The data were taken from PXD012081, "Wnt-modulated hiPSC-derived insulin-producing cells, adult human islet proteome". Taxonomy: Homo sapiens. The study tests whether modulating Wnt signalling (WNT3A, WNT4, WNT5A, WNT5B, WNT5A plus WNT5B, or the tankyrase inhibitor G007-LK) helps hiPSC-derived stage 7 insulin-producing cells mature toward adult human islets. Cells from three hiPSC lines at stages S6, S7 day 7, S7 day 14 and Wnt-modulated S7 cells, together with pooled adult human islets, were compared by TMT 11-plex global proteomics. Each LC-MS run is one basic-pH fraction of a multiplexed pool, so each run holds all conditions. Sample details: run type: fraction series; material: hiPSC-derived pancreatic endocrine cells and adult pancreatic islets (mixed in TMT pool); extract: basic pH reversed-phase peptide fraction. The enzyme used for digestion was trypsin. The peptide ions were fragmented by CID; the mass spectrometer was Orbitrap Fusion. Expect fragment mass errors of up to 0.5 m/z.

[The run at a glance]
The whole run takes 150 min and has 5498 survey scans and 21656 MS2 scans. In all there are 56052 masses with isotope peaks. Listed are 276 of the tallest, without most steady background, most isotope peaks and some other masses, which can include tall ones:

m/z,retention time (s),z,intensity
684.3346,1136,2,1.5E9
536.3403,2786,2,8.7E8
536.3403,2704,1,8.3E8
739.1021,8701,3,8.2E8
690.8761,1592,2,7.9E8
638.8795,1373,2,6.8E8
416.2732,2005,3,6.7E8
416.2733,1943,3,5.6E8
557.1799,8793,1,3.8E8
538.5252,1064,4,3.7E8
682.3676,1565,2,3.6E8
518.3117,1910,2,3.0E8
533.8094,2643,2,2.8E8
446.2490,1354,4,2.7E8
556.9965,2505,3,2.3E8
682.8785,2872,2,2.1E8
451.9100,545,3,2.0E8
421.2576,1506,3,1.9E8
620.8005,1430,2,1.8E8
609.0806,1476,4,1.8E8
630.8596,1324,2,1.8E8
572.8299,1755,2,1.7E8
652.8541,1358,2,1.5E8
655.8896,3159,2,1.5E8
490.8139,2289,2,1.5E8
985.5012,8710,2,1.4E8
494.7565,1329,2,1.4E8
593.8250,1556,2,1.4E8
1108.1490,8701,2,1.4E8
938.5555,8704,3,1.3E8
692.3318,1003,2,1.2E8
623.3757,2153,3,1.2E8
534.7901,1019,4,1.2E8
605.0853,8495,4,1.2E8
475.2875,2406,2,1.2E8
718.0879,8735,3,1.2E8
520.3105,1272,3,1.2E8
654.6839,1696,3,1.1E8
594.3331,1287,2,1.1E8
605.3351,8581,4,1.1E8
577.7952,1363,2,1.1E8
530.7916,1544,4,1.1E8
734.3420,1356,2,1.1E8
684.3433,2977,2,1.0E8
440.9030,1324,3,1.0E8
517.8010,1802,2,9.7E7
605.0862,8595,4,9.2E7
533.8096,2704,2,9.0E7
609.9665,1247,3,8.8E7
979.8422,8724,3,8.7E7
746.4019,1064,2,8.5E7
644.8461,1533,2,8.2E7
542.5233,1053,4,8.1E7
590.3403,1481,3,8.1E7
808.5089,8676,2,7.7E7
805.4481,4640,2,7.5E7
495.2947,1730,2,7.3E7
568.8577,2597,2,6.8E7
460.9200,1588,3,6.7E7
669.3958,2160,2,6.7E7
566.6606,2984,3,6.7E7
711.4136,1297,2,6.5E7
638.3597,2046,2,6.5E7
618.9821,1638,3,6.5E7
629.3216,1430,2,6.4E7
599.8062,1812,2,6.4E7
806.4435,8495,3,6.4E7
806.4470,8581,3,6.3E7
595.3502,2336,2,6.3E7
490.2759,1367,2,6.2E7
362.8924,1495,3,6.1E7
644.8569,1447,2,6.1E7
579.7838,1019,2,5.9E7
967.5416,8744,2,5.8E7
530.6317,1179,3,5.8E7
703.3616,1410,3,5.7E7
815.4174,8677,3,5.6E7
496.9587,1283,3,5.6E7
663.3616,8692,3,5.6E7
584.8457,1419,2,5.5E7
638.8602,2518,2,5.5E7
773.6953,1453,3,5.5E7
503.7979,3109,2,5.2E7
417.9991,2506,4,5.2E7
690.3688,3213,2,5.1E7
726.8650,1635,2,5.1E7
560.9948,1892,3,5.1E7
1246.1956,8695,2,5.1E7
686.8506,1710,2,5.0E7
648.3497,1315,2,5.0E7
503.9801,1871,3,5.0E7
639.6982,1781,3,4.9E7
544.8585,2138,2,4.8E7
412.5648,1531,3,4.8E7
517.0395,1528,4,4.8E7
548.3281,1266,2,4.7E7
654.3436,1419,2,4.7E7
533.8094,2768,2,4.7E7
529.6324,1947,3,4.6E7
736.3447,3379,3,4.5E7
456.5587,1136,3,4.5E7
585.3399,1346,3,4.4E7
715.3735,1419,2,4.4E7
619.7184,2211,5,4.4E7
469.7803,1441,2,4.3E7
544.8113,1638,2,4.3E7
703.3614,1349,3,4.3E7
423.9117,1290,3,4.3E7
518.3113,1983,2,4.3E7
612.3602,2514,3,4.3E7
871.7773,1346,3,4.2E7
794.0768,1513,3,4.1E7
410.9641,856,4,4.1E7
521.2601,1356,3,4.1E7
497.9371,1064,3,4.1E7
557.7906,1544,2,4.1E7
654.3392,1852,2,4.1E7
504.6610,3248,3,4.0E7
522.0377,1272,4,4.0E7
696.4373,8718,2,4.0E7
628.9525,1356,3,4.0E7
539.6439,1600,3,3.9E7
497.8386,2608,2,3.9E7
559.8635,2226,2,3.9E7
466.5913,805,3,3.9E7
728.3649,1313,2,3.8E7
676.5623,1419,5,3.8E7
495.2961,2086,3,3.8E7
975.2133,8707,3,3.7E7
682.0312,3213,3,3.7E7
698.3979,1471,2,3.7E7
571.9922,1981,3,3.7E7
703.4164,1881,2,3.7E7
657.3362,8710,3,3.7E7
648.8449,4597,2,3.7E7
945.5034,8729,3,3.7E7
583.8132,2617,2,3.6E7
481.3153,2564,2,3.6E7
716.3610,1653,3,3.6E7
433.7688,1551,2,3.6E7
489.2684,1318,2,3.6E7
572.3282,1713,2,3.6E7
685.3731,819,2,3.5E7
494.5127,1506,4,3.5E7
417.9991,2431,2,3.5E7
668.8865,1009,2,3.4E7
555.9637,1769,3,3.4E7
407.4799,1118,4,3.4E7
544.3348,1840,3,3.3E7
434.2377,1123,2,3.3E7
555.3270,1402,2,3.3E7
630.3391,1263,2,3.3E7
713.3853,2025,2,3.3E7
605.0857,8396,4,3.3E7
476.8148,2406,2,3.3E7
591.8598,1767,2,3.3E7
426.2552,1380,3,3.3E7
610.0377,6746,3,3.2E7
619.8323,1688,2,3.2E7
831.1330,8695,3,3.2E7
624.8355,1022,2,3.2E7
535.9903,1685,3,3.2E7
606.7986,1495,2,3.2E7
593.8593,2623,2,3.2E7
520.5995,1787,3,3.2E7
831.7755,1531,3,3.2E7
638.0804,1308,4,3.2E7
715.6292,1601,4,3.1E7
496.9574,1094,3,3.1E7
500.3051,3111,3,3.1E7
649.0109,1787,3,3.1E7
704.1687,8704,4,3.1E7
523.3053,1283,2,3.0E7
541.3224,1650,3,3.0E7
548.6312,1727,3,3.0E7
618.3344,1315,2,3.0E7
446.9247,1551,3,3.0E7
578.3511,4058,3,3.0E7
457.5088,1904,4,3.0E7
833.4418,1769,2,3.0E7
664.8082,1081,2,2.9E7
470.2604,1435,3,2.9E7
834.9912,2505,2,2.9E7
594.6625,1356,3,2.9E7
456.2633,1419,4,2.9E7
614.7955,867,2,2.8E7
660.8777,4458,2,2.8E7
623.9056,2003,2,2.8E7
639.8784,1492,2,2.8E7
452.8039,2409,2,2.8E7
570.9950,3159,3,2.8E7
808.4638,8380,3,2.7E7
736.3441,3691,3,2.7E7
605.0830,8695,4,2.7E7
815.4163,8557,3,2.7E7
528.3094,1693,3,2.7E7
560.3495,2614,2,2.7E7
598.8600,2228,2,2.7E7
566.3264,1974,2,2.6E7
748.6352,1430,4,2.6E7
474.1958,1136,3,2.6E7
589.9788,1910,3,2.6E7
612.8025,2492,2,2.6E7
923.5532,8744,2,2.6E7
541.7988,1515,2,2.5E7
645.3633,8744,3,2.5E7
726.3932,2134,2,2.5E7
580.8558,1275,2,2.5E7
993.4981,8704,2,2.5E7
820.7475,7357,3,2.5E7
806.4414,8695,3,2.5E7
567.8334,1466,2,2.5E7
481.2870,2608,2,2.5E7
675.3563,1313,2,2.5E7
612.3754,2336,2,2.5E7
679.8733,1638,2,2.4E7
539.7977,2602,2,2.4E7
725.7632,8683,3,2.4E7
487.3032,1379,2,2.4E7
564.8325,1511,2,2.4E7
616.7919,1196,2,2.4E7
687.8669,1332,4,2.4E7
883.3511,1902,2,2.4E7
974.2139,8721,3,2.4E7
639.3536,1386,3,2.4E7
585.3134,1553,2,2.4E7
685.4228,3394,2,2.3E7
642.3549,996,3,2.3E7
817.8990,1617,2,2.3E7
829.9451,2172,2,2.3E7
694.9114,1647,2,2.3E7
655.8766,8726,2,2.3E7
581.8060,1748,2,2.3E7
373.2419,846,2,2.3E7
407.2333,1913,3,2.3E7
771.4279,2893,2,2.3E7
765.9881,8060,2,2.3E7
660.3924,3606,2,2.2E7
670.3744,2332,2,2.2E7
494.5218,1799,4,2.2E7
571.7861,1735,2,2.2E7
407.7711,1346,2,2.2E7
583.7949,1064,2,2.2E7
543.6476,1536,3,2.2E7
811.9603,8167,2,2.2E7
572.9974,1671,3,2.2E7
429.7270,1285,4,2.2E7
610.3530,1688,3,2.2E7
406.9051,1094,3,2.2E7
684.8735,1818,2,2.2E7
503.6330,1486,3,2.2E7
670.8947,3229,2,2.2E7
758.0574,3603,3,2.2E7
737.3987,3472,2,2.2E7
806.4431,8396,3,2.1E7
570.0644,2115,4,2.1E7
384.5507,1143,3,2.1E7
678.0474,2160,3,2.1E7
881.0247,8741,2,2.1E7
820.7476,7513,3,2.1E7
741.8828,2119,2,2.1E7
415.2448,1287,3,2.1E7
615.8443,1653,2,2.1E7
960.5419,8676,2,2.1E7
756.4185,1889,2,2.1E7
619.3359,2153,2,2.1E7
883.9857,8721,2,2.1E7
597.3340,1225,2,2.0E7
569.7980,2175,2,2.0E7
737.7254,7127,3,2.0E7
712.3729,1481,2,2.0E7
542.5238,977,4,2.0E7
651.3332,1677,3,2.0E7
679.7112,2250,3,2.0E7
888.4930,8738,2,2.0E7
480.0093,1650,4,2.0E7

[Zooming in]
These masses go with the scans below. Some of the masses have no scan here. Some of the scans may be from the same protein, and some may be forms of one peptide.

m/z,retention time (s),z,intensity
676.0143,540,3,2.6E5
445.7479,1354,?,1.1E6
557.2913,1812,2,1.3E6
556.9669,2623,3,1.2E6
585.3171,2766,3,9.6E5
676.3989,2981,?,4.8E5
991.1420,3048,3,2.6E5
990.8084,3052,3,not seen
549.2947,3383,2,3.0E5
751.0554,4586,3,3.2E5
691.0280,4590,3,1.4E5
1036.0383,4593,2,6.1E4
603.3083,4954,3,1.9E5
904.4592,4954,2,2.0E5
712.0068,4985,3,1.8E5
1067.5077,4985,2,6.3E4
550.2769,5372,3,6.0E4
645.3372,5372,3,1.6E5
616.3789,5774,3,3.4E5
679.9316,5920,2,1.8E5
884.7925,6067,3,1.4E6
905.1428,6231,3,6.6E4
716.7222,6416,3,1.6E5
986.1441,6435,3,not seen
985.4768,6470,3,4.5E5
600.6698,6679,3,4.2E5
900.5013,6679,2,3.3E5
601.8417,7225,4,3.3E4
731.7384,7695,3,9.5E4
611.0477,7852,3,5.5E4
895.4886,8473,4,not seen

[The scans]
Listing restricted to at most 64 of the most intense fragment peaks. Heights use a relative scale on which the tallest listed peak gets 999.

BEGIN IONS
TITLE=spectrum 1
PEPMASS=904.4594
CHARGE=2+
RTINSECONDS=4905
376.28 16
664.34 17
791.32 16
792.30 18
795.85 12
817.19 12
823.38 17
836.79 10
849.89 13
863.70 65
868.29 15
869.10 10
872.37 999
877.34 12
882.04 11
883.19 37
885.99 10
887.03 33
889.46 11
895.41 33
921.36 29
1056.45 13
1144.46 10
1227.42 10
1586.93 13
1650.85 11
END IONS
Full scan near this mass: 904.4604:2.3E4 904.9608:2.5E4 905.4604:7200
Explained peaks: y1 376.28, prec-H2O^2 895.41, b5 921.36
Putative peptide: (tmt)-TWFQEYM(ox)NSK(tmt)
Confidence in the match: 0.90

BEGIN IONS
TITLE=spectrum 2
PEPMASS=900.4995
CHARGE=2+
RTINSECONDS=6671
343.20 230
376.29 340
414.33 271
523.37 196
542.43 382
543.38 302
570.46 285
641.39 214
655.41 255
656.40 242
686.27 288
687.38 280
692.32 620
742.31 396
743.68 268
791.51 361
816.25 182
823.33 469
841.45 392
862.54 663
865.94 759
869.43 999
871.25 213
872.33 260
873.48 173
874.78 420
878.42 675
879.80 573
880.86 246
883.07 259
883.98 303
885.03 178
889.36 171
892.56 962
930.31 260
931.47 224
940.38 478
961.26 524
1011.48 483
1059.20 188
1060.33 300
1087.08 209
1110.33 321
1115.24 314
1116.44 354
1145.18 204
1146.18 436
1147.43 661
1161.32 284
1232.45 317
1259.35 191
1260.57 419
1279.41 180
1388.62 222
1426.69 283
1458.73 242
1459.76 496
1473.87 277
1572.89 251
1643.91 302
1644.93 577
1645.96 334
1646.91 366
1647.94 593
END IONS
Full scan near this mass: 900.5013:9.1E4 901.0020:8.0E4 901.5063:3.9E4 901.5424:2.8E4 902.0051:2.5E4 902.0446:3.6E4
Explained peaks: b1 343.20, y1 376.29, b2 414.33, y2 523.37, b3 542.43, b4 655.41, y3 686.27, b5 742.31
Putative peptide: (tmt)-LAQLSENEYFK(tmt)
Confidence in the match: 0.90

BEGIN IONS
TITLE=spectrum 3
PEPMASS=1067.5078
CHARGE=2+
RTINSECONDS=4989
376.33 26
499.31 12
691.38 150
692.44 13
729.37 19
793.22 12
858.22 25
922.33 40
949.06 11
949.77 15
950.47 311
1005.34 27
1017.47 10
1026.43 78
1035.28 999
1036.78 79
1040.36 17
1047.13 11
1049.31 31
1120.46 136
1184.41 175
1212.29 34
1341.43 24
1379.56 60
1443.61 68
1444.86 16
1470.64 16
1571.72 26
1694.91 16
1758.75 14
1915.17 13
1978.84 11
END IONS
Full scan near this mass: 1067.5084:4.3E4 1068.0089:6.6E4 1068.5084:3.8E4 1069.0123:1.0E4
Explained peaks: y1 376.33, y3 691.38, y3 iso1 692.44, b6 922.33, y6 950.47, b8 1184.41, y9 1341.43, b11 1443.61, y10 1470.64, y11 1571.72, b13 1758.75
Putative peptide: (tmt)-SM(ox)VTEEFN(deam)GSDWEK(tmt)
Confidence in the match: 0.98

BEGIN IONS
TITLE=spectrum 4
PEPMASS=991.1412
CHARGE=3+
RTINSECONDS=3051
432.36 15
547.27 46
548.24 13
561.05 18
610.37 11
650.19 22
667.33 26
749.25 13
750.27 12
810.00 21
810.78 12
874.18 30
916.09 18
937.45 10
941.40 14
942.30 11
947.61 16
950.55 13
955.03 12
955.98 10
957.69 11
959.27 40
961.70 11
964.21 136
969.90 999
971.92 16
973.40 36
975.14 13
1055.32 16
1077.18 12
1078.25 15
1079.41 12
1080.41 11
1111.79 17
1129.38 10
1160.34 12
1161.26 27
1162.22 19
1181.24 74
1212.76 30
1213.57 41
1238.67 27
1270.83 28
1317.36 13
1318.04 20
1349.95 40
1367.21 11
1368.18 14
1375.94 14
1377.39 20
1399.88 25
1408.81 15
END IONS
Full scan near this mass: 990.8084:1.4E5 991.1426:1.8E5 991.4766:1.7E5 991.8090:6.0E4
Explained peaks: b3 547.27, b3 iso1 548.24, y5 650.19, b13^2 810.00, b14^2 874.18, b19^2 1161.26, y21^2 1212.76
Putative peptide: (tmt)-SDDSSRNEVISAQQM(ox)SQIVSC(cam)EVR with an M+1 precursor
Confidence in the match: 0.80
Next best: something else, 0.20

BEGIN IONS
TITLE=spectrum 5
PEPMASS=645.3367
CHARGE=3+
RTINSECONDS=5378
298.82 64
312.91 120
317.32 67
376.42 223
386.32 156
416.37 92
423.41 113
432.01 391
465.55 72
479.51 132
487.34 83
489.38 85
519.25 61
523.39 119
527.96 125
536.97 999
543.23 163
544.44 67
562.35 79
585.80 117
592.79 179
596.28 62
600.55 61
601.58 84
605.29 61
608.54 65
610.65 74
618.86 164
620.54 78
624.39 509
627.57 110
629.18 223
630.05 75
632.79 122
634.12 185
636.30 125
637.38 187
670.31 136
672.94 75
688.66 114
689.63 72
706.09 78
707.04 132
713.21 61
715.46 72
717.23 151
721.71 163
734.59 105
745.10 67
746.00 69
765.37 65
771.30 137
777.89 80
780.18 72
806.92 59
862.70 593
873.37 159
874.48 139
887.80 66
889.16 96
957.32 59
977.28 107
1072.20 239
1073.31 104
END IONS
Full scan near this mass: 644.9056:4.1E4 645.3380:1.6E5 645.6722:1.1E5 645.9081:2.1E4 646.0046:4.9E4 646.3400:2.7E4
Explained peaks: b4^2 312.91, y1 376.42, b5^2 386.32, y5^2 432.01, b6^2 479.51, b3 487.34, y6^2 489.38, y2 523.39, b7-H2O^2 527.96, b7^2 536.97, b4 624.39, y3 637.38, y9-H2O^2 715.46, y4 765.37, y5 862.70, b6 957.32
Putative peptide: (tmt)-EAGHFWDPQNFK(tmt)
Confidence in the match: 0.99

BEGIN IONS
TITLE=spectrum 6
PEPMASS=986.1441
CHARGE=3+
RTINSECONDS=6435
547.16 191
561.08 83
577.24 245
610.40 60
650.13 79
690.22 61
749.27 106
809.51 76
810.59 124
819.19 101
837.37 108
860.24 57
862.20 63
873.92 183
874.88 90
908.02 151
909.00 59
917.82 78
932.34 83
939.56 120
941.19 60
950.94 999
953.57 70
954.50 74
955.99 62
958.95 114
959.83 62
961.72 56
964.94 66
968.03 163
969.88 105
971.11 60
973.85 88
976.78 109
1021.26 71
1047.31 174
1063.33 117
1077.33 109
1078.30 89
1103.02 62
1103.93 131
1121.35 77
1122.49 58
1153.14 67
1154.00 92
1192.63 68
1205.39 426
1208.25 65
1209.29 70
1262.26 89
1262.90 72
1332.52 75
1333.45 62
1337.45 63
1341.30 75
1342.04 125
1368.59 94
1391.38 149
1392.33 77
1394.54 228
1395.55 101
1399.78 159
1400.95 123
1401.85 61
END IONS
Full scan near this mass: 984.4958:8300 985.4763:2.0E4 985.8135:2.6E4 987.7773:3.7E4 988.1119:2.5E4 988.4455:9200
Explained peaks: b3 547.16, b8^2 561.08, b9^2 610.40, y5 650.13, y6 749.27, b14^2 873.92, y16^2 917.82, b15^2 939.56, b17^2 1047.31, y9 1077.33, y9 iso1 1078.30, b18^2 1103.93, b19^2 1153.14, y22^2 1262.26, b10 1332.52, b10 iso1 1333.45, b22^2 1341.30
Putative peptide: (tmt)-SDDSSRNEVISAQQMSQIVSC(cam)EVR with an M+2 precursor
Confidence in the match: 0.65
Next best: (tmt)-SDDSSRNEVISAQQMSQ(deam)IVSC(cam)EVR with an M+1 precursor, 0.30

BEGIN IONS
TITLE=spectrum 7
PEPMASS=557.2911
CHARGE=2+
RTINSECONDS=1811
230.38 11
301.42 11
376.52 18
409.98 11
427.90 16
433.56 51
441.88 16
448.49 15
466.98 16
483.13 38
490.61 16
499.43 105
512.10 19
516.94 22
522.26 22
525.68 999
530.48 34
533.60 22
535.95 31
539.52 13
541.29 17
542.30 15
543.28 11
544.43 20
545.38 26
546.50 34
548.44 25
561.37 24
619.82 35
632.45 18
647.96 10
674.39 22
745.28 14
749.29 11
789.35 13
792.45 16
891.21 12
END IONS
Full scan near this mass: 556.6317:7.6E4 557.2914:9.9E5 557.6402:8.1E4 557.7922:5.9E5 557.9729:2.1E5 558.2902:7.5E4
Explained peaks: prec-H2O^2 548.44, b3 561.37
Putative peptide: (tmt)-AFLAC(cam)M(ox)R
Confidence in the match: 0.90

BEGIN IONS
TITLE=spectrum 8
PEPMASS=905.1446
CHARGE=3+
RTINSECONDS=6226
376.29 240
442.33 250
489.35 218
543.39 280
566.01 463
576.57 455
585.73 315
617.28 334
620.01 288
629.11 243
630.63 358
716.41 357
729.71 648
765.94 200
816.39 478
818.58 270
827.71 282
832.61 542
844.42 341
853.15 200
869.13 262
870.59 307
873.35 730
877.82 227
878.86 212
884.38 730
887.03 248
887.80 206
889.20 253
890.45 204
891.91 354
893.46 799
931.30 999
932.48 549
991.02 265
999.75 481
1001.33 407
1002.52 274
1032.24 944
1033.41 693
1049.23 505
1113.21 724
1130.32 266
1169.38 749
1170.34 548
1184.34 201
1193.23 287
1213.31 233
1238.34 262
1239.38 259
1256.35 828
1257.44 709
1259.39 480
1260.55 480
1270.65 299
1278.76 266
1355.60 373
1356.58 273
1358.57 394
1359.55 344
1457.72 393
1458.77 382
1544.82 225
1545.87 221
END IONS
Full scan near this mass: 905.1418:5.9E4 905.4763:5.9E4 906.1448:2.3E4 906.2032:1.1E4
Explained peaks: b2 442.33, y4 489.35, b3 543.39, y5 617.28, y11^2 629.11, y6 716.41, b11^2 729.71, b5 816.39, y7 844.42, b6 873.35, b14^2 891.91, y8 931.30, y8 iso1 932.48, b16^2 999.75, b7 1001.33, b7 iso1 1002.52, y9 1032.24, y9 iso1 1033.41, b17^2 1049.23, b18^2 1113.21, b8 1130.32, y10 1169.38, y10 iso1 1170.34, y21^2 1193.23, b20^2 1213.31, y11 1256.35, y11 iso1 1257.44, b9 1259.39, b9 iso1 1260.55, b21^2 1270.65, y12 1355.60, y12 iso1 1356.58, b10 1358.57, b10 iso1 1359.55, b11 1457.72, b11 iso1 1458.77, b12 1544.82, b12 iso1 1545.87
Putative peptide: (tmt)-VLTWSGQEEVVSHTSQVQLSNR
Confidence in the match: 0.99

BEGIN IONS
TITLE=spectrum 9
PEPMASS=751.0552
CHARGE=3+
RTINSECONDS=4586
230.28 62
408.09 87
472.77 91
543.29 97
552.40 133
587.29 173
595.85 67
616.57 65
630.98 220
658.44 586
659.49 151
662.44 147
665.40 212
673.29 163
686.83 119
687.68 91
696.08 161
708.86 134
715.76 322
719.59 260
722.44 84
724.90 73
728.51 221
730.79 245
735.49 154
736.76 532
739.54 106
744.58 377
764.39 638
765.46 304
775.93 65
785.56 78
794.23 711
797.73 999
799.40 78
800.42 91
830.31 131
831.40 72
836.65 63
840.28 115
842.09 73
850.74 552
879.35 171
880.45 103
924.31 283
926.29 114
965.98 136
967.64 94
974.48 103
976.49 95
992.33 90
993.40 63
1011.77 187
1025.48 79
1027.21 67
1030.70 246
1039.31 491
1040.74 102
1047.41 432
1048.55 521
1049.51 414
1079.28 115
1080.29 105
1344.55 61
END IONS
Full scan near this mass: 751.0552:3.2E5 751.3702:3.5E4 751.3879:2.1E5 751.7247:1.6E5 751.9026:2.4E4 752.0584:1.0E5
Explained peaks: b5^2 408.09, b3 543.29, y4 552.40, b8^2 587.29, b4 658.44, b4 iso1 659.49, y5 665.40, b10^2 686.83, y12^2 719.59, b11-H2O^2 735.49, b11^2 744.58, y6 764.39, y6 iso1 765.46, b12^2 794.23, y13^2 797.73, b13^2 850.74, y7 879.35, y7 iso1 880.45, b14^2 924.31, b15^2 or y8-H2O 974.48, b16^2 1039.31
Putative peptide: (tmt)-AQNDRETQSLDVIFTER
Confidence in the match: 0.99

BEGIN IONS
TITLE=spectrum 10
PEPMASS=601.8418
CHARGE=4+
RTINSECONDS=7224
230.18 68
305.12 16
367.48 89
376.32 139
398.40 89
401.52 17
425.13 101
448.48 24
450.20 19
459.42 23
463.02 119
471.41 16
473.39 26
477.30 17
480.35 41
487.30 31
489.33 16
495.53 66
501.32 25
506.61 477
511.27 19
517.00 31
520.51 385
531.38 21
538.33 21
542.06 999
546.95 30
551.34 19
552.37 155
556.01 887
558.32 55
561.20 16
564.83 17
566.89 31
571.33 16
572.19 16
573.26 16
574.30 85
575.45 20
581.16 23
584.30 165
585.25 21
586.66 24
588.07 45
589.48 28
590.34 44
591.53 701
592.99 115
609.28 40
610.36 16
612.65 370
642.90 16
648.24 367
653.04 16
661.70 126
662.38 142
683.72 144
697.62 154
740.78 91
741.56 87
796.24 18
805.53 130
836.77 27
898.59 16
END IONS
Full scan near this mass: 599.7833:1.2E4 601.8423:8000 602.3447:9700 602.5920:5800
Explained peaks: y2^2 367.48, y1 376.32, b4^2 398.40, y3^2 425.13, b5^2 463.02, b2 480.35, y4^2 506.61, b6^2 520.51, y5^2 542.06, b7^2 556.01, y6^2 591.53, b3 609.28, b3 iso1 610.36, b8^2 612.65, y7^2 648.24, b9^2 661.70, y8^2 683.72, b10^2 697.62, y9^2 740.78, y10^2 805.53
Putative peptide: (tmt)-LHEWEDALVAYDK(tmt)K(tmt)
Confidence in the match: 0.99

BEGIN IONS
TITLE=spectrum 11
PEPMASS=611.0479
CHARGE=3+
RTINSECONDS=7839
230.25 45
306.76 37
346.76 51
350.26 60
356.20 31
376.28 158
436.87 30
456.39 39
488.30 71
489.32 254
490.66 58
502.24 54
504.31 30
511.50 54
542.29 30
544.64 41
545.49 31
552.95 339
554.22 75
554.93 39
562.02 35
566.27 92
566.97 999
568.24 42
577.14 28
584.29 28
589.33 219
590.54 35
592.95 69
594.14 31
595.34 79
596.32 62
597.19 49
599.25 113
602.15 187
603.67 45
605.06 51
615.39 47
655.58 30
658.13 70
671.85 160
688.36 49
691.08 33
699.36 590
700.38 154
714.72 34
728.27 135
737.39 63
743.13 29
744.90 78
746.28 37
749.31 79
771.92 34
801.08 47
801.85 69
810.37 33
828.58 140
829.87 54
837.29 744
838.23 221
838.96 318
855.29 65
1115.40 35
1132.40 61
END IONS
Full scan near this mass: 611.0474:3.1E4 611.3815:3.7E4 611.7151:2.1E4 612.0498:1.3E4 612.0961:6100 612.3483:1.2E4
Explained peaks: y1 376.28, b5^2 436.87, b2 456.39, y2 489.32, b6^2 502.24, y7-H2O^2 552.95, y7^2 562.02, b7^2 566.97, b3-NH3 595.34, y3 or y8-NH3^2 602.15, b8^2 615.39, b9^2 671.85, y9^2 688.36, y4 699.36, y4 iso1 700.38, b10^2 728.27, y10^2 744.90, y5 828.58
Putative peptide: (tmt)-LIRPYMEPILK(tmt)
Confidence in the match: 0.99

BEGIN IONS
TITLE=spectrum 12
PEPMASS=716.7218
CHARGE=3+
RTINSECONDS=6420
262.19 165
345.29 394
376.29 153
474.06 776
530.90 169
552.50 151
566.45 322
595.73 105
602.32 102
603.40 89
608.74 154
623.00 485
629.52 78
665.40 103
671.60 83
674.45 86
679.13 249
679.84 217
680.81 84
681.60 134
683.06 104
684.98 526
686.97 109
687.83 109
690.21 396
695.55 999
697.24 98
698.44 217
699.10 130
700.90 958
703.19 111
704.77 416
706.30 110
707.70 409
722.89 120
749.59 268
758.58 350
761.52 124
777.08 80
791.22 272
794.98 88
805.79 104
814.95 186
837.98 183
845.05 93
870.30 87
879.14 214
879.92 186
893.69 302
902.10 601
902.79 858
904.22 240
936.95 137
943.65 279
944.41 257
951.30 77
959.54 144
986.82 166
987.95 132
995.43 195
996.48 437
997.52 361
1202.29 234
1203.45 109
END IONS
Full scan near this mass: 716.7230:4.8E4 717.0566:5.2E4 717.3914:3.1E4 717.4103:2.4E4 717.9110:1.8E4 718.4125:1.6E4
Explained peaks: y2 262.19, b1 345.29, b2 474.06, b5^2 530.90, b6^2 566.45, b7^2 623.00, b8^2 679.13, b9^2 722.89, b10^2 758.58, y7 791.22, b11-H2O^2 805.79, b11^2 814.95, y13^2 837.98, b12-H2O^2 870.30, y14^2 902.79, y8 904.22, y11 1202.29, y11 iso1 1203.45
Putative peptide: (tmt)-N(deam)EK(tmt)DNALLSAIEESR
Confidence in the match: 0.85
Next best: (tmt)-NEK(tmt)DN(deam)ALLSAIEESR, 0.10

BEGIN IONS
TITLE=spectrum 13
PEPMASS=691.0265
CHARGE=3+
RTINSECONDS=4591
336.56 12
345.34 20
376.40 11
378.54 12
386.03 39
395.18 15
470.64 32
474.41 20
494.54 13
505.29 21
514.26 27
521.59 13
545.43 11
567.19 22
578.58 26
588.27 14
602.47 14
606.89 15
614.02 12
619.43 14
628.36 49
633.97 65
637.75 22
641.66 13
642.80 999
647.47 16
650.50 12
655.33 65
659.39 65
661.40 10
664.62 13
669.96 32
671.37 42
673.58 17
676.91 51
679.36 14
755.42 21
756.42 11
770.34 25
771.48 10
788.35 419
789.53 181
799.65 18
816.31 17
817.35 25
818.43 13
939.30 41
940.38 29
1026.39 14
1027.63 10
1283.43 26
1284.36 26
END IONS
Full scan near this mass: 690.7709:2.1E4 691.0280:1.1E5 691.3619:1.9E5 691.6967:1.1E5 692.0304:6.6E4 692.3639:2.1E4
Explained peaks: y12^2 642.80, b5-H2O 671.37, y7 755.42, y7 iso1 756.42, b6-H2O 770.34, b6-H2O iso1 771.48, b6 788.35, b6 iso1 789.53, y9 939.30, y9 iso1 940.38, y12 1283.43, y12 iso1 1284.36
Putative peptide: (tmt)-AATESVPC(cam)SPSPLAGEIR
Confidence in the match: 0.90

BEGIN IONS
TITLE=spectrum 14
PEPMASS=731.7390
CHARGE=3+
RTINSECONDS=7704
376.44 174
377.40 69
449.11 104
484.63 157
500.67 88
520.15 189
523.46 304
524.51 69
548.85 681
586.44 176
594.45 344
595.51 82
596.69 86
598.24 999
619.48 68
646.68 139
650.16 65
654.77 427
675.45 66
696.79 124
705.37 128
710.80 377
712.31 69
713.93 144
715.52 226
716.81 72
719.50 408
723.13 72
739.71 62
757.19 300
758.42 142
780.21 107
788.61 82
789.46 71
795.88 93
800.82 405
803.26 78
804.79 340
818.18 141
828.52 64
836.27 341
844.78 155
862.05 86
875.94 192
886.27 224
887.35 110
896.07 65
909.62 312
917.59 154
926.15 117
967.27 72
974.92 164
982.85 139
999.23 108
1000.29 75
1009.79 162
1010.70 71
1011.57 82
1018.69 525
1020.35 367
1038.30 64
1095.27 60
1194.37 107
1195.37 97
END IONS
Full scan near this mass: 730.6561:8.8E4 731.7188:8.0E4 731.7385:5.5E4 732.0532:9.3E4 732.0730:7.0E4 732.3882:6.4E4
Explained peaks: y1 376.44, b8^2 520.15, y2 523.46, y2 iso1 524.51, y3 594.45, y3 iso1 595.51, b10^2 598.24, b11^2 654.77, b13^2 800.82, b14^2 836.27, y14^2 862.05, b15^2 909.62, y15^2 926.15
Putative peptide: (tmt)-LQQPEAAAGVLEYAM(ox)K(tmt)
Confidence in the match: 0.99

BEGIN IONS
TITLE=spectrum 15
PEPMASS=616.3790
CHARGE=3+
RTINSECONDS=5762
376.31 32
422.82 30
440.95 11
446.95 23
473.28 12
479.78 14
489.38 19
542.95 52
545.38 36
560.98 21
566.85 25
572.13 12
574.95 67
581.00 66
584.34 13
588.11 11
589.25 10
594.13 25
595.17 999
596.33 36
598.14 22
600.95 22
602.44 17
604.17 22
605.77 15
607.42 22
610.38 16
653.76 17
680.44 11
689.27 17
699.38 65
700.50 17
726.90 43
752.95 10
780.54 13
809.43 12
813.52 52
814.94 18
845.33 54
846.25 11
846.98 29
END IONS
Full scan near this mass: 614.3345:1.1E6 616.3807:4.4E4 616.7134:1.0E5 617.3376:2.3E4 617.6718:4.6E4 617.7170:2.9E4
Relative to scan 11, the neutral mass is about 15.99 Da heavier. Recurring here: scan 11's y1 and y4. Shifted by that mass, divided by the ion's charge: scan 11's b7^2 to 574.95.
Explained peaks: y1 376.31, b7^2 574.95, y4 699.38, y4 iso1 700.50
Putative peptide: (tmt)-LIRPYM(ox)EPILK(tmt)
Confidence in the match: 0.95

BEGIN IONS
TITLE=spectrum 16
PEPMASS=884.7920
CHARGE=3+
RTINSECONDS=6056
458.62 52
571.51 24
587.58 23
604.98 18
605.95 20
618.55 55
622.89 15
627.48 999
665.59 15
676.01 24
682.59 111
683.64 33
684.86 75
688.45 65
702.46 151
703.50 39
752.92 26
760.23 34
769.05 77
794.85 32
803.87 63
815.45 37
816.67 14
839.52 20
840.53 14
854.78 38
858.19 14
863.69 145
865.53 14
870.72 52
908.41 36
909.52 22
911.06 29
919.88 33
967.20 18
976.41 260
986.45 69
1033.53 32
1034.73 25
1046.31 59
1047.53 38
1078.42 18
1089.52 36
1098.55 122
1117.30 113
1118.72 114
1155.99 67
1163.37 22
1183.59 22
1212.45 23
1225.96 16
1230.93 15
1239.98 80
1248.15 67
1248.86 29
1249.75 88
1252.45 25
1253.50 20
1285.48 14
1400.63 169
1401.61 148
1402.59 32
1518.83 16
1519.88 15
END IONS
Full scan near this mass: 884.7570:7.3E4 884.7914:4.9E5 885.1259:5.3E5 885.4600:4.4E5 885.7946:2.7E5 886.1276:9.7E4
Explained peaks: y6 682.59, y6 iso1 683.64, b4 702.46, b4 iso1 703.50, b5 815.45, y19^2 976.41, y20^2 1033.53, b8 1117.30, b22^2 1239.98, b11 1400.63, b11 iso1 1401.61
Putative peptide: (tmt)-LDEDLC(cam)AAPAN(deam)GGNVSRPPVTLR
Confidence in the match: 0.85
Next best: (tmt)-LDEDLC(cam)AAPANGGN(deam)VSRPPVTLR, 0.10

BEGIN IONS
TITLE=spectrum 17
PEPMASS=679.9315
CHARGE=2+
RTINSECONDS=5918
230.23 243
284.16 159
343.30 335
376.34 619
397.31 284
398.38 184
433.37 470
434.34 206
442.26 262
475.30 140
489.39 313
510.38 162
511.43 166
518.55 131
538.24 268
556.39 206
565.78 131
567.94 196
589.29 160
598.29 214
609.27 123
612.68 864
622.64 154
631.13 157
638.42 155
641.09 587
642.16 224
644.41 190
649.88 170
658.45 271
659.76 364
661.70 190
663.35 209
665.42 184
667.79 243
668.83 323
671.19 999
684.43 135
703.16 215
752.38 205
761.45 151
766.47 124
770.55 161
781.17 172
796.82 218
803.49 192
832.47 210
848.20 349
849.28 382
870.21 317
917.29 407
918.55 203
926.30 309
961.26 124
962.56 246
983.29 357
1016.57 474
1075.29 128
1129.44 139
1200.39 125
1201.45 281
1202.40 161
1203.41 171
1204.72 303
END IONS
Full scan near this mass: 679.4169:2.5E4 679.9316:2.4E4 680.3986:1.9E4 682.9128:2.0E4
Explained peaks: b1 343.30, y1 376.34, b2 442.26, y2 489.39, b3-H2O 538.24, b3 556.39, y3-NH3 658.45, prec-H2O^2 671.19, b4 684.43, y4 803.49, y5 917.29, y6 1016.57
Putative peptide: (tmt)-LVNQWIK(tmt)
Confidence in the match: 0.95

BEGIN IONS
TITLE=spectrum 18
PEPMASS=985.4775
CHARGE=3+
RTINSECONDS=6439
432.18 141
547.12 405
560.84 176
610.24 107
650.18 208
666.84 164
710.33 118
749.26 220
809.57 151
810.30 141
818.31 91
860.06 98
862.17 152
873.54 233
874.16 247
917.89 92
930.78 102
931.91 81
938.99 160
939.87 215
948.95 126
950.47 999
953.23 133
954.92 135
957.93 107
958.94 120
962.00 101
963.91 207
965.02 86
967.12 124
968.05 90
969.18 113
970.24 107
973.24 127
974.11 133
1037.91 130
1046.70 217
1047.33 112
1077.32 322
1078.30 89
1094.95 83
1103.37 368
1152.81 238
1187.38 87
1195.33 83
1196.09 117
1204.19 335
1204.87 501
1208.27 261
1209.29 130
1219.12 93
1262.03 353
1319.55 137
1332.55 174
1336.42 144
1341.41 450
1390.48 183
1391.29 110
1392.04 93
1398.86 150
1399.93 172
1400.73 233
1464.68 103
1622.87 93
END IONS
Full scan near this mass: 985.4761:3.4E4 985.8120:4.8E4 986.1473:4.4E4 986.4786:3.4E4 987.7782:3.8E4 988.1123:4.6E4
Explained peaks: b2 432.18, b3 547.12, b8^2 560.84, b9^2 610.24, y5 650.18, b10^2 666.84, b11^2 710.33, y6 749.26, b13^2 810.30, y16^2 917.89, b17-H2O^2 1037.91, b17^2 1047.33, y9 1077.32, y9 iso1 1078.30, b18^2 1103.37, y21^2 1204.87, y22^2 1262.03, y23^2 or y11-NH3 1319.55, b10 1332.55, y11 1336.42, b22^2 1341.41, b23^2 1390.48, y12 1464.68
Putative peptide: (tmt)-SDDSSRNEVISAQQMSQIVSC(cam)EVR
Confidence in the match: 0.99

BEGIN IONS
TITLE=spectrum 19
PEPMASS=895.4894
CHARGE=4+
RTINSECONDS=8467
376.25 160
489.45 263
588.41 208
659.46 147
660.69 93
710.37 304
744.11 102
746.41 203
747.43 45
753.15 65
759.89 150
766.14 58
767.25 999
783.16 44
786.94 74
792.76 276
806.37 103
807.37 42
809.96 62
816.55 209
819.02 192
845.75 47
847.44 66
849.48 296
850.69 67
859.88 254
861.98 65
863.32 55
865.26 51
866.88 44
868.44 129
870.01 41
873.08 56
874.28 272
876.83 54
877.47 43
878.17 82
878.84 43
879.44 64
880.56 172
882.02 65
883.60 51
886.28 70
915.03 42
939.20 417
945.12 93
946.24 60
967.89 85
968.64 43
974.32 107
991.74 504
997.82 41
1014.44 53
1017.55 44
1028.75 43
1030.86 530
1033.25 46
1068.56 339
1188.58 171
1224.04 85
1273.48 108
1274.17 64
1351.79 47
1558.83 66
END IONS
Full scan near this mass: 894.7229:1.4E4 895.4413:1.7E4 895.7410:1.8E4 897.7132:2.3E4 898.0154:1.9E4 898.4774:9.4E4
Explained peaks: y1 376.25, y2 489.45, y3 588.41, y4 659.46, b9^2 710.37, y5 746.41, y5 iso1 747.43, b10^2 767.25, b4-H2O 883.60, b17^2 1188.58, b18^2 1224.04, b19^2 1273.48, b21-H2O^2 1351.79
Putative peptide: (tmt)-K(tmt)GEQM(ox)NSAVLPEM(ox)ENQVAVSSLSAVIK(tmt)
Confidence in the match: 0.99

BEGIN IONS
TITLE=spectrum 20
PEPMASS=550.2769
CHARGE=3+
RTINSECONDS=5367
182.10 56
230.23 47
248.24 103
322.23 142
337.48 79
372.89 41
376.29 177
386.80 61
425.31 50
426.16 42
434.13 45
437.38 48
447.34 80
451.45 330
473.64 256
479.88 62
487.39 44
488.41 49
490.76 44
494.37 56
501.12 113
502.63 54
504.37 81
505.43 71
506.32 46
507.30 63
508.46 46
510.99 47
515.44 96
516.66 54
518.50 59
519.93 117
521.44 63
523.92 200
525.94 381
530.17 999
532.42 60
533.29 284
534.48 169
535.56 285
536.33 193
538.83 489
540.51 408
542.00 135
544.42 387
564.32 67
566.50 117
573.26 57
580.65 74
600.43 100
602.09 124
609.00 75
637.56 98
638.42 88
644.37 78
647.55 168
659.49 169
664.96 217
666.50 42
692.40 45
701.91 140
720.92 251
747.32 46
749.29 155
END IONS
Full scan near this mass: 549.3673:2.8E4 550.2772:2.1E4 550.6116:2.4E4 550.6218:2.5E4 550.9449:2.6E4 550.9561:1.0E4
Explained peaks: no ion series assigned
Putative peptide: no reliable match

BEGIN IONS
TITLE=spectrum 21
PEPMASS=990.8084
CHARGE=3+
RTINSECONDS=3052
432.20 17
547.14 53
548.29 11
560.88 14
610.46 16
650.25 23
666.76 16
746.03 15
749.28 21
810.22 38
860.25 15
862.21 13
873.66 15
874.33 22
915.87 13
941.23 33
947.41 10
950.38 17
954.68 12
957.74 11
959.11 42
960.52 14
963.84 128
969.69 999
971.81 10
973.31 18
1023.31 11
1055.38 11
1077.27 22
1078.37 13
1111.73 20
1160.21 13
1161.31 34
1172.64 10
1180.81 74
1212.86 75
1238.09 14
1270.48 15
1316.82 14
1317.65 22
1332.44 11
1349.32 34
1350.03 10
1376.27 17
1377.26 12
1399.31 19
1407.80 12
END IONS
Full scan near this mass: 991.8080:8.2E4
Compared with scan 18, this peptide measures about 15.99 Da heavier. The peaks in common include scan 18's b3, y5 and y6. Shifted by that mass, divided by the ion's charge: scan 18's b22^2 to 1349.32, y21^2 to 1212.86.
Explained peaks: b3 547.14, b3 iso1 548.29, y5 650.25, y6 749.28, b14^2 874.33, b19^2 1161.31, y21^2 1212.86, b22^2 1349.32
Putative peptide: (tmt)-SDDSSRNEVISAQQM(ox)SQIVSC(cam)EVR
Confidence in the match: 0.99

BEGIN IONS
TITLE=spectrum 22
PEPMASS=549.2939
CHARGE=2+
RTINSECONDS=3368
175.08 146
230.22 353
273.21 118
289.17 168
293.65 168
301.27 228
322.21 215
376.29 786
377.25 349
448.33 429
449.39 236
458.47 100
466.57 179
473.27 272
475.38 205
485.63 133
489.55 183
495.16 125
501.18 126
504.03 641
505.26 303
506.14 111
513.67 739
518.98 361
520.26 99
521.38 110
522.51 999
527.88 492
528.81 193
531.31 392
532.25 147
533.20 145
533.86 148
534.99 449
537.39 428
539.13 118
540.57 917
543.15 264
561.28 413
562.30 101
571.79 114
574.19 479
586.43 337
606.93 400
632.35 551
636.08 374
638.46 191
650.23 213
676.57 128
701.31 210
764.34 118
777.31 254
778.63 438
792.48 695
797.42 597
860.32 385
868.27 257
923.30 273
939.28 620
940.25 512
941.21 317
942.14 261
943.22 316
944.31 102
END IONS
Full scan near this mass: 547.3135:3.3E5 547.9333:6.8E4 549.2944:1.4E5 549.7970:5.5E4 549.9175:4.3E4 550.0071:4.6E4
Explained peaks: y1 175.08, a1 273.21, y2-NH3 289.17, b1 301.27, b2 448.33, y4-NH3 520.26, y4 537.39, prec-H2O^2 540.57, b3 561.28, b3 iso1 562.30, b4 632.35, y5 650.23, b5 792.48, y6 797.42
Putative peptide: (tmt)-AFLAC(cam)MR
Confidence in the match: 0.99

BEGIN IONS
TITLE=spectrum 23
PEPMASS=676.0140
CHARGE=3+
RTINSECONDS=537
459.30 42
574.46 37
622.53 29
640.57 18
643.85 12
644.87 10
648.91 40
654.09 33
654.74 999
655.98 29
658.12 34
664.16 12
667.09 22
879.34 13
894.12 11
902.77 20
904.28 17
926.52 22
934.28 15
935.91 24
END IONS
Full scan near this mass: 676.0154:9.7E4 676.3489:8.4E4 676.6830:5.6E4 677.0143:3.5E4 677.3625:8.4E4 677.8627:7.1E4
Explained peaks: y6^2 459.30, y8^2 574.46, b13^2 926.52
Putative peptide: (tmt)-SM(ox)SQAETEGAK(tmt)QER
Confidence in the match: 0.60
Next best: something else, 0.40

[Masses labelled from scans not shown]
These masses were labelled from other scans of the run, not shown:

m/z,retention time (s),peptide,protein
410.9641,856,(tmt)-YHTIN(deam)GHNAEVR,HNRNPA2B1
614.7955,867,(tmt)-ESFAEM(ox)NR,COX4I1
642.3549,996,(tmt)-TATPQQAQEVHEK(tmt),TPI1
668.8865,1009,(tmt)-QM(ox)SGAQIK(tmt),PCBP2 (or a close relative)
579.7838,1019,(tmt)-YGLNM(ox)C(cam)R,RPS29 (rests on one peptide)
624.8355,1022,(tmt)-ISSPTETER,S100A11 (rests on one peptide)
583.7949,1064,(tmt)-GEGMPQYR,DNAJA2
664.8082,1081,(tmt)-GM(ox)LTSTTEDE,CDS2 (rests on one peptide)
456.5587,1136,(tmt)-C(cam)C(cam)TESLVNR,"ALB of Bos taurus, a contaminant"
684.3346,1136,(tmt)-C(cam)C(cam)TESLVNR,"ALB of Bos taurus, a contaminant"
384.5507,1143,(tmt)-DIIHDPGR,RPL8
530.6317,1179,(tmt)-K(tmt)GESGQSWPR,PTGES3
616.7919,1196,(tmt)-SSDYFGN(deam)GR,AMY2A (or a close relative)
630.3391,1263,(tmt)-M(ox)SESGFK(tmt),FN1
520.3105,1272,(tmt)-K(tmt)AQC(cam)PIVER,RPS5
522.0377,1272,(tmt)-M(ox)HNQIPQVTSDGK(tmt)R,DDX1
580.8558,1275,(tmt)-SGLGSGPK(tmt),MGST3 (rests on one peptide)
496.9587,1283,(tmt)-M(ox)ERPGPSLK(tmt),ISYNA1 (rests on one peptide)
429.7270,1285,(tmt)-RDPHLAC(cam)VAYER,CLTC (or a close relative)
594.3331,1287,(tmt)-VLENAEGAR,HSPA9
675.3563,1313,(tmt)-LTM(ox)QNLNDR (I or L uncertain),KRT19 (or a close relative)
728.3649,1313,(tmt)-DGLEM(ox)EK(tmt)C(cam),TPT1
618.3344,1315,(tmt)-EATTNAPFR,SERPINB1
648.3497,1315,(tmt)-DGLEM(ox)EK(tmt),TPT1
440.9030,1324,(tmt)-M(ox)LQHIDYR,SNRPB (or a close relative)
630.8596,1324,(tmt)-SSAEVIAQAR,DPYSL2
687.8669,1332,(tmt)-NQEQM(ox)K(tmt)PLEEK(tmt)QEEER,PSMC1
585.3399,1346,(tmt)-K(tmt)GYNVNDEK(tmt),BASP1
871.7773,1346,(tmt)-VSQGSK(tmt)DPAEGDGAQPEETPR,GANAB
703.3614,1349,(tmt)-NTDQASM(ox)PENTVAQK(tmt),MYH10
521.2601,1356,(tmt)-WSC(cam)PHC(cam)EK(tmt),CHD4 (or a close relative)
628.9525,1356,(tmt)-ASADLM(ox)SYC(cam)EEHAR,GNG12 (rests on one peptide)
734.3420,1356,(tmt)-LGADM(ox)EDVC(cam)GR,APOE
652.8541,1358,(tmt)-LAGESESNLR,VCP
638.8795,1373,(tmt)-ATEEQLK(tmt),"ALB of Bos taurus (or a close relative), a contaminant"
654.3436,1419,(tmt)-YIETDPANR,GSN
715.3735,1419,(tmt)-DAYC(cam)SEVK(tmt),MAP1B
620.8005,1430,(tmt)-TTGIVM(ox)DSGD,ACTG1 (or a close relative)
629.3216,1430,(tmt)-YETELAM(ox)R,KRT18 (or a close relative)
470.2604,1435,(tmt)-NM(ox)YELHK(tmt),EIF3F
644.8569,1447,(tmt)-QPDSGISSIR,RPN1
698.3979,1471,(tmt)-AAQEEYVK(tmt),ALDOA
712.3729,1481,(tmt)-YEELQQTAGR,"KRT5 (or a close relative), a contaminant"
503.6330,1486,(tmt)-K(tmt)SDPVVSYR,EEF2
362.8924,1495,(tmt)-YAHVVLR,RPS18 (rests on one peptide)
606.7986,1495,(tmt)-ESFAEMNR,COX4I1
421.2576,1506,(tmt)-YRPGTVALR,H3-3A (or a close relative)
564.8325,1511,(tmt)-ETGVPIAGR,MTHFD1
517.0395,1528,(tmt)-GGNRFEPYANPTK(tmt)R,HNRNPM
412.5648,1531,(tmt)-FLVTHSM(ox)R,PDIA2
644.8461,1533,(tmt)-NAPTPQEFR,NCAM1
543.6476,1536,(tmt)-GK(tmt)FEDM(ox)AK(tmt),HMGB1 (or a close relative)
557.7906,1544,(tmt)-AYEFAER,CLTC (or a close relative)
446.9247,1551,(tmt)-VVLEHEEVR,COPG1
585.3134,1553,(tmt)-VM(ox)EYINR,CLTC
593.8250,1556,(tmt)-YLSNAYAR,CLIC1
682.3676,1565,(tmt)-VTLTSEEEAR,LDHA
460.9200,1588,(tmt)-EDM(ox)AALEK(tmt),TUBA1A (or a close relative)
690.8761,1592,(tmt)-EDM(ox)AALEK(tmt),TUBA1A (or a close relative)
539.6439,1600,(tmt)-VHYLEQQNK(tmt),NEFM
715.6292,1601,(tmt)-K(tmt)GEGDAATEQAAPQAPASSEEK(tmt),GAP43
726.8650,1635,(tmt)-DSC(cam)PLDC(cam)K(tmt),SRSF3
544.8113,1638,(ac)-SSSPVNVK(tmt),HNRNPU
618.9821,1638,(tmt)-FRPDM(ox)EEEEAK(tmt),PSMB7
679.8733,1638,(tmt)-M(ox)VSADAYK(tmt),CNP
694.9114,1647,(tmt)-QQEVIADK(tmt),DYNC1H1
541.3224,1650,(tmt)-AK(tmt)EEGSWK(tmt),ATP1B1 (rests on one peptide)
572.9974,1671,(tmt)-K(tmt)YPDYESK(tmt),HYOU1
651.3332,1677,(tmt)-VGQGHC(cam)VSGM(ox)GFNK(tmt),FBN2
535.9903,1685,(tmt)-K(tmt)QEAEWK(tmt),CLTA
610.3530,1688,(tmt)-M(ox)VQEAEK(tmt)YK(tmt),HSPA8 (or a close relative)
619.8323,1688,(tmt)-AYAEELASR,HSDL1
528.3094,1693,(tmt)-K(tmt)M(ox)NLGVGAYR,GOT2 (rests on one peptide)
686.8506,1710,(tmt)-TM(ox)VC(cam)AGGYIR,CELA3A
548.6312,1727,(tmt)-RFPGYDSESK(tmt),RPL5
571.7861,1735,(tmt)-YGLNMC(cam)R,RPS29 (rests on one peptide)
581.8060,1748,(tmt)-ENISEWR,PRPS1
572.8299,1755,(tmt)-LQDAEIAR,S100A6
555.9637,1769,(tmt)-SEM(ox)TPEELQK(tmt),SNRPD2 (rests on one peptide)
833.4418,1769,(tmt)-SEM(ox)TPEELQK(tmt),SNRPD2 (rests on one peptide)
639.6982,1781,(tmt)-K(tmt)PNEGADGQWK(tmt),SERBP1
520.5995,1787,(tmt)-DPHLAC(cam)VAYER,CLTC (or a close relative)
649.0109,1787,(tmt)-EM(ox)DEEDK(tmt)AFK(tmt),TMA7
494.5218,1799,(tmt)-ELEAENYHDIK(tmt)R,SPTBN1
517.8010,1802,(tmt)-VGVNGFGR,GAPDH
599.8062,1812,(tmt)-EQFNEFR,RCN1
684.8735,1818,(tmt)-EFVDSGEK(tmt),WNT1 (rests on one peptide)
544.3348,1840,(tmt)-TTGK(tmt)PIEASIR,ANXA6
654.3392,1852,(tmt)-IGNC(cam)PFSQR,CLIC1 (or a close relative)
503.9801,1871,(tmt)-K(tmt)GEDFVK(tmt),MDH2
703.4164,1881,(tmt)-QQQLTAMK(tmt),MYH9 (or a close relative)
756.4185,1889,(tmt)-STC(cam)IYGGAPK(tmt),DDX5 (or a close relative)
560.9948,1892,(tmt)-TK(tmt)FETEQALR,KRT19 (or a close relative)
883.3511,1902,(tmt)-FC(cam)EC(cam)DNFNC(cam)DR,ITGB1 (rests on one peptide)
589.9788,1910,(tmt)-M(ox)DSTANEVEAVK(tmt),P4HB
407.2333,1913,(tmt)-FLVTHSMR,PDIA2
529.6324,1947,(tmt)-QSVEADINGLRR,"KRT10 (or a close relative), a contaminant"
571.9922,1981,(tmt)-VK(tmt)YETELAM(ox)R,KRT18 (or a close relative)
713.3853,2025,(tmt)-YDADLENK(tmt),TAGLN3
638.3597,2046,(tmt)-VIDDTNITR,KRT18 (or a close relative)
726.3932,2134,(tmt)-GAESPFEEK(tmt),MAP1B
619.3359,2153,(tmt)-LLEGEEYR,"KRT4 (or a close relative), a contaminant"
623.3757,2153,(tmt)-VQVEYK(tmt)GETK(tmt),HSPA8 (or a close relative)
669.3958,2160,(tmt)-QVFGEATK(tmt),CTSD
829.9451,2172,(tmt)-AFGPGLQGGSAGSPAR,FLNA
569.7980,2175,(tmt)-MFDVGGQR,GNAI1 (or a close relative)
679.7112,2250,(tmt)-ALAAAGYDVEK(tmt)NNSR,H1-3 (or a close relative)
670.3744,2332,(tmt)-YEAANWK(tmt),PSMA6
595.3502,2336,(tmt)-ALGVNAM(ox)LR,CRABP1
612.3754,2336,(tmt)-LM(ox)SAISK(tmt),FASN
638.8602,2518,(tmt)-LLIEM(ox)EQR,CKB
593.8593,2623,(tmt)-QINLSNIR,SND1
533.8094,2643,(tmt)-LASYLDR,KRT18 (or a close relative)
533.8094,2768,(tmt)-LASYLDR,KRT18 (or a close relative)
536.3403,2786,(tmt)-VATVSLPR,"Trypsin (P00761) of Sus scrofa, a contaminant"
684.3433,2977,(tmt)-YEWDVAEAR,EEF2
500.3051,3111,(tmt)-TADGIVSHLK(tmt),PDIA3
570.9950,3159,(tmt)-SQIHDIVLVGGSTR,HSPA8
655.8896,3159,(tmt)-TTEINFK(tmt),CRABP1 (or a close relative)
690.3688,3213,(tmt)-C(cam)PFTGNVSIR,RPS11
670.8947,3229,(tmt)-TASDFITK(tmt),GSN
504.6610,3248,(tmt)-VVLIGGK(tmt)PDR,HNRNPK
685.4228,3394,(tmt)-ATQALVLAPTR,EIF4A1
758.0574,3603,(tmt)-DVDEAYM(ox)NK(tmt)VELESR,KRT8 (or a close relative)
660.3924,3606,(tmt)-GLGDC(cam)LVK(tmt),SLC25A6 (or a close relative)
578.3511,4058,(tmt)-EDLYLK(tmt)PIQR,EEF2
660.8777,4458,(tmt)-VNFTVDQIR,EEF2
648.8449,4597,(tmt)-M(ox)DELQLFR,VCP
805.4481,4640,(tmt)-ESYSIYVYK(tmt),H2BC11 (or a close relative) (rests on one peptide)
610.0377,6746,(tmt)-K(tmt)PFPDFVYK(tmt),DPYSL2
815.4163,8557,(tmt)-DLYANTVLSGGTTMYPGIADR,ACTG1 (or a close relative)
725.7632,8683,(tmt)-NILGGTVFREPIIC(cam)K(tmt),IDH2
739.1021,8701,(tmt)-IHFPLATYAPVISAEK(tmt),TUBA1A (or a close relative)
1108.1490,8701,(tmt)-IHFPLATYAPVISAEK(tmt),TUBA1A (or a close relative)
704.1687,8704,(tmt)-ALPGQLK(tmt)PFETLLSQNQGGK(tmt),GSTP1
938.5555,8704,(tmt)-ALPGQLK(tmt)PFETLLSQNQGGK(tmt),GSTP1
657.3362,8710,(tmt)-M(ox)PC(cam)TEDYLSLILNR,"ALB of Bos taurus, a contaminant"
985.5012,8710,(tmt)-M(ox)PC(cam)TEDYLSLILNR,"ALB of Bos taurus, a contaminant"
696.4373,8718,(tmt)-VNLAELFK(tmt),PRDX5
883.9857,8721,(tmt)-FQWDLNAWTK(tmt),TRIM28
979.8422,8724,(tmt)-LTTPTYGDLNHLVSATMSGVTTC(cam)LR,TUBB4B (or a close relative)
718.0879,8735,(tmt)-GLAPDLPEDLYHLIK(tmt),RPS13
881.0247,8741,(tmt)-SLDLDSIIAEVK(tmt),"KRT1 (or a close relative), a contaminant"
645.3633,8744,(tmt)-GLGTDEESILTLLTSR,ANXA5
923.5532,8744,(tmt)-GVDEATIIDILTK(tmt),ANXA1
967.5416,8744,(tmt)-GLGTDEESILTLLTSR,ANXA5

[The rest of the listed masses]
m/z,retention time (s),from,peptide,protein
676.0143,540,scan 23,(tmt)-SM(ox)SQAETEGAK(tmt)QER (uncertain),"GCC2, if the peptide is right"
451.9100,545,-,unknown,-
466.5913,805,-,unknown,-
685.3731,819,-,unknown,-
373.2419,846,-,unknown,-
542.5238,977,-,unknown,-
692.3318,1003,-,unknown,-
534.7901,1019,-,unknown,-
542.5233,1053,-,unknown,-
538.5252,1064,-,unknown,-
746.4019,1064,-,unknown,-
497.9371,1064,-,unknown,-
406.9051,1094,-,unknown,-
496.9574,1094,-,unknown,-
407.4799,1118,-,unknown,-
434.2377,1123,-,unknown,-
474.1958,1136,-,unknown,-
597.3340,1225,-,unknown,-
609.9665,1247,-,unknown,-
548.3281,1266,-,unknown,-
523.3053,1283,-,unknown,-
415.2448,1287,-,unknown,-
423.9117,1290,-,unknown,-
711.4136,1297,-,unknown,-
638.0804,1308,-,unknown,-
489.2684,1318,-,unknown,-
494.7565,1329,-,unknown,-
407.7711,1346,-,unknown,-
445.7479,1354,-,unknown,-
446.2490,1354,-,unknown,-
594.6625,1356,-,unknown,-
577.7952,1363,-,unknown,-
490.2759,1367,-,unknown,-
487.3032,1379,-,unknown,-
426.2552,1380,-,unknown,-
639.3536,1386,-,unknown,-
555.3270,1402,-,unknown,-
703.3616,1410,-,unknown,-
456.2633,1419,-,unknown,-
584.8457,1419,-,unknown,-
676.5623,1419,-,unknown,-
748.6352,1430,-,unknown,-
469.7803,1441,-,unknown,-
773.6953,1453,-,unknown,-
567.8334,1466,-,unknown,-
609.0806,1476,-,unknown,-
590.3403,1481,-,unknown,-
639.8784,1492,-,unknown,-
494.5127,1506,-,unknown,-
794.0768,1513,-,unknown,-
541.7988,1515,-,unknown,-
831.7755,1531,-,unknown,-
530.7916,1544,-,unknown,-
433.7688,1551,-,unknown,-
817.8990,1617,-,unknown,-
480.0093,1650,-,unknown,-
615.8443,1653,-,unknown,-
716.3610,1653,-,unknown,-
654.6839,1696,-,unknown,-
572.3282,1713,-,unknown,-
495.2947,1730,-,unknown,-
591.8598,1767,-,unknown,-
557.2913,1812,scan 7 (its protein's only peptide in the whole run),(tmt)-AFLAC(cam)M(ox)R,FAM120A (rests on one peptide)
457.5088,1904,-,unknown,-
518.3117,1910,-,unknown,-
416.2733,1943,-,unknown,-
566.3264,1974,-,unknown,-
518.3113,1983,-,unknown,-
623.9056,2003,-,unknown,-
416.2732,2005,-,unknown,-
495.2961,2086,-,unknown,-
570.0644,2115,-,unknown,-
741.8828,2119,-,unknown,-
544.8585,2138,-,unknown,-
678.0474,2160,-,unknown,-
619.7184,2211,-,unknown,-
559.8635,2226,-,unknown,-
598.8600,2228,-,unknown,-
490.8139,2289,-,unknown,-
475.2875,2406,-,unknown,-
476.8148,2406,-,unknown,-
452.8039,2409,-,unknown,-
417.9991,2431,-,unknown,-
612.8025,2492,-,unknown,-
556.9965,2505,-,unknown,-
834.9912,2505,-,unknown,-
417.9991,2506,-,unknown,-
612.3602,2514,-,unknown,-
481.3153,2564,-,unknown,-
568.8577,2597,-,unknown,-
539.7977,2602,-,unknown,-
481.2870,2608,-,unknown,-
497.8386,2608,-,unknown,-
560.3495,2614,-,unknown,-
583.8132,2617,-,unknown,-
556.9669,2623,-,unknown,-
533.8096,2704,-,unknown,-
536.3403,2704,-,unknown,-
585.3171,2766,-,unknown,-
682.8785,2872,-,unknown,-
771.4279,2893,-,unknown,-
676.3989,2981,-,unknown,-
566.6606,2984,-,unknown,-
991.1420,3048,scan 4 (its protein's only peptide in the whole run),(tmt)-SDDSSRNEVISAQQM(ox)SQIVSC(cam)EVR with an M+1 precursor (uncertain),"CRISPLD1, if the peptide is right (rests on one peptide)"
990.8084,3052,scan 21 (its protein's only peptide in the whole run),(tmt)-SDDSSRNEVISAQQM(ox)SQIVSC(cam)EVR,CRISPLD1 (rests on one peptide)
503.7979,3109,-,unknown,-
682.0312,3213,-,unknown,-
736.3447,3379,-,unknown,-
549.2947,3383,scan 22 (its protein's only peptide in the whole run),(tmt)-AFLAC(cam)MR,FAM120A (rests on one peptide)
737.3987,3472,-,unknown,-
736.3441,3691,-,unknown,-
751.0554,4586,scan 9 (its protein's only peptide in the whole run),(tmt)-AQNDRETQSLDVIFTER,IFT74 (rests on one peptide)
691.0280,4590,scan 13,(tmt)-AATESVPC(cam)SPSPLAGEIR,C19orf47
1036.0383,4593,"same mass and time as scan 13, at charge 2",(tmt)-AATESVPC(cam)SPSPLAGEIR,C19orf47
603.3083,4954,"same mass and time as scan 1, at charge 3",(tmt)-TWFQEYM(ox)NSK(tmt),NUP93
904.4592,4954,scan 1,(tmt)-TWFQEYM(ox)NSK(tmt),NUP93
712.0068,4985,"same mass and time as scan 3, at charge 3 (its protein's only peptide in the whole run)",(tmt)-SM(ox)VTEEFN(deam)GSDWEK(tmt),CENPV (rests on one peptide)
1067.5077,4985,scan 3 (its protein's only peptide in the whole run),(tmt)-SM(ox)VTEEFN(deam)GSDWEK(tmt),CENPV (rests on one peptide)
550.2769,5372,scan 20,unknown,-
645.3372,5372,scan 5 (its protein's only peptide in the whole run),(tmt)-EAGHFWDPQNFK(tmt),ARHGEF17 (rests on one peptide)
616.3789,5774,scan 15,(tmt)-LIRPYM(ox)EPILK(tmt),MTOR
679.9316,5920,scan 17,(tmt)-LVNQWIK(tmt),MSH2
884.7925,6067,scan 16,(tmt)-LDEDLC(cam)AAPAN(deam)GGNVSRPPVTLR (site uncertain),PCBP4
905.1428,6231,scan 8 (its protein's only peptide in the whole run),(tmt)-VLTWSGQEEVVSHTSQVQLSNR,UEVLD (rests on one peptide)
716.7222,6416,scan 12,(tmt)-N(deam)EK(tmt)DNALLSAIEESR (site uncertain),NUP93
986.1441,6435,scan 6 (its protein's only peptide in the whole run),(tmt)-SDDSSRNEVISAQQMSQIVSC(cam)EVR with an M+2 precursor (uncertain),CRISPLD1 (rests on one peptide)
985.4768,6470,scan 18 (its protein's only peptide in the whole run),(tmt)-SDDSSRNEVISAQQMSQIVSC(cam)EVR,CRISPLD1 (rests on one peptide)
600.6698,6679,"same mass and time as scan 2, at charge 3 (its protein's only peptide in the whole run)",(tmt)-LAQLSENEYFK(tmt),CBLB (rests on one peptide)
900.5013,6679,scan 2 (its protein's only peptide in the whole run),(tmt)-LAQLSENEYFK(tmt),CBLB (rests on one peptide)
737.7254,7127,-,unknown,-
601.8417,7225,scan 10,(tmt)-LHEWEDALVAYDK(tmt)K(tmt),MTOR
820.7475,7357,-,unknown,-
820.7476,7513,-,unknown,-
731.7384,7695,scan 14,(tmt)-LQQPEAAAGVLEYAM(ox)K(tmt),MTOR
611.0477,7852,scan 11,(tmt)-LIRPYMEPILK(tmt),MTOR
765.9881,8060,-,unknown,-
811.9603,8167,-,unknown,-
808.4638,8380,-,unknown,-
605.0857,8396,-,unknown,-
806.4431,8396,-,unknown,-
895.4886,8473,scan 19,(tmt)-K(tmt)GEQM(ox)NSAVLPEM(ox)ENQVAVSSLSAVIK(tmt),MSH2
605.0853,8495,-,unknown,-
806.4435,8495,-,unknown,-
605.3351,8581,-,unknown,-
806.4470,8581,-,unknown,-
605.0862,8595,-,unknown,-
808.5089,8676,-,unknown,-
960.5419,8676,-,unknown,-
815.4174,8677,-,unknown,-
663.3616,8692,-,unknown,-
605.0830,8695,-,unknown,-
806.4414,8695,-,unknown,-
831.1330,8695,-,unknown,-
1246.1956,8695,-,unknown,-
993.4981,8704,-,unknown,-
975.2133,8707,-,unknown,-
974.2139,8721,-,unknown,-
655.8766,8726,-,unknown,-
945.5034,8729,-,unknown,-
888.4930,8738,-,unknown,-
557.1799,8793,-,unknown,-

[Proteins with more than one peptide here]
- Scans 1 and 12: 2 peptides of Nuclear pore complex protein Nup93 (NUP93, Q8N1F7). These scans cover residues 104-118 and 350-359 of its 819 residues.
- Scans 10, 11, 14 and 15: 3 peptides of Serine/threonine-protein kinase mTOR (MTOR, P42345). These scans cover residues 767-777, 1423-1438 and 1453-1466 of its 2549 residues.
- Scans 17 and 19: 2 peptides of DNA mismatch repair protein Msh2 (MSH2, P43246). These scans cover residues 249-275 and 341-347 of its 934 residues.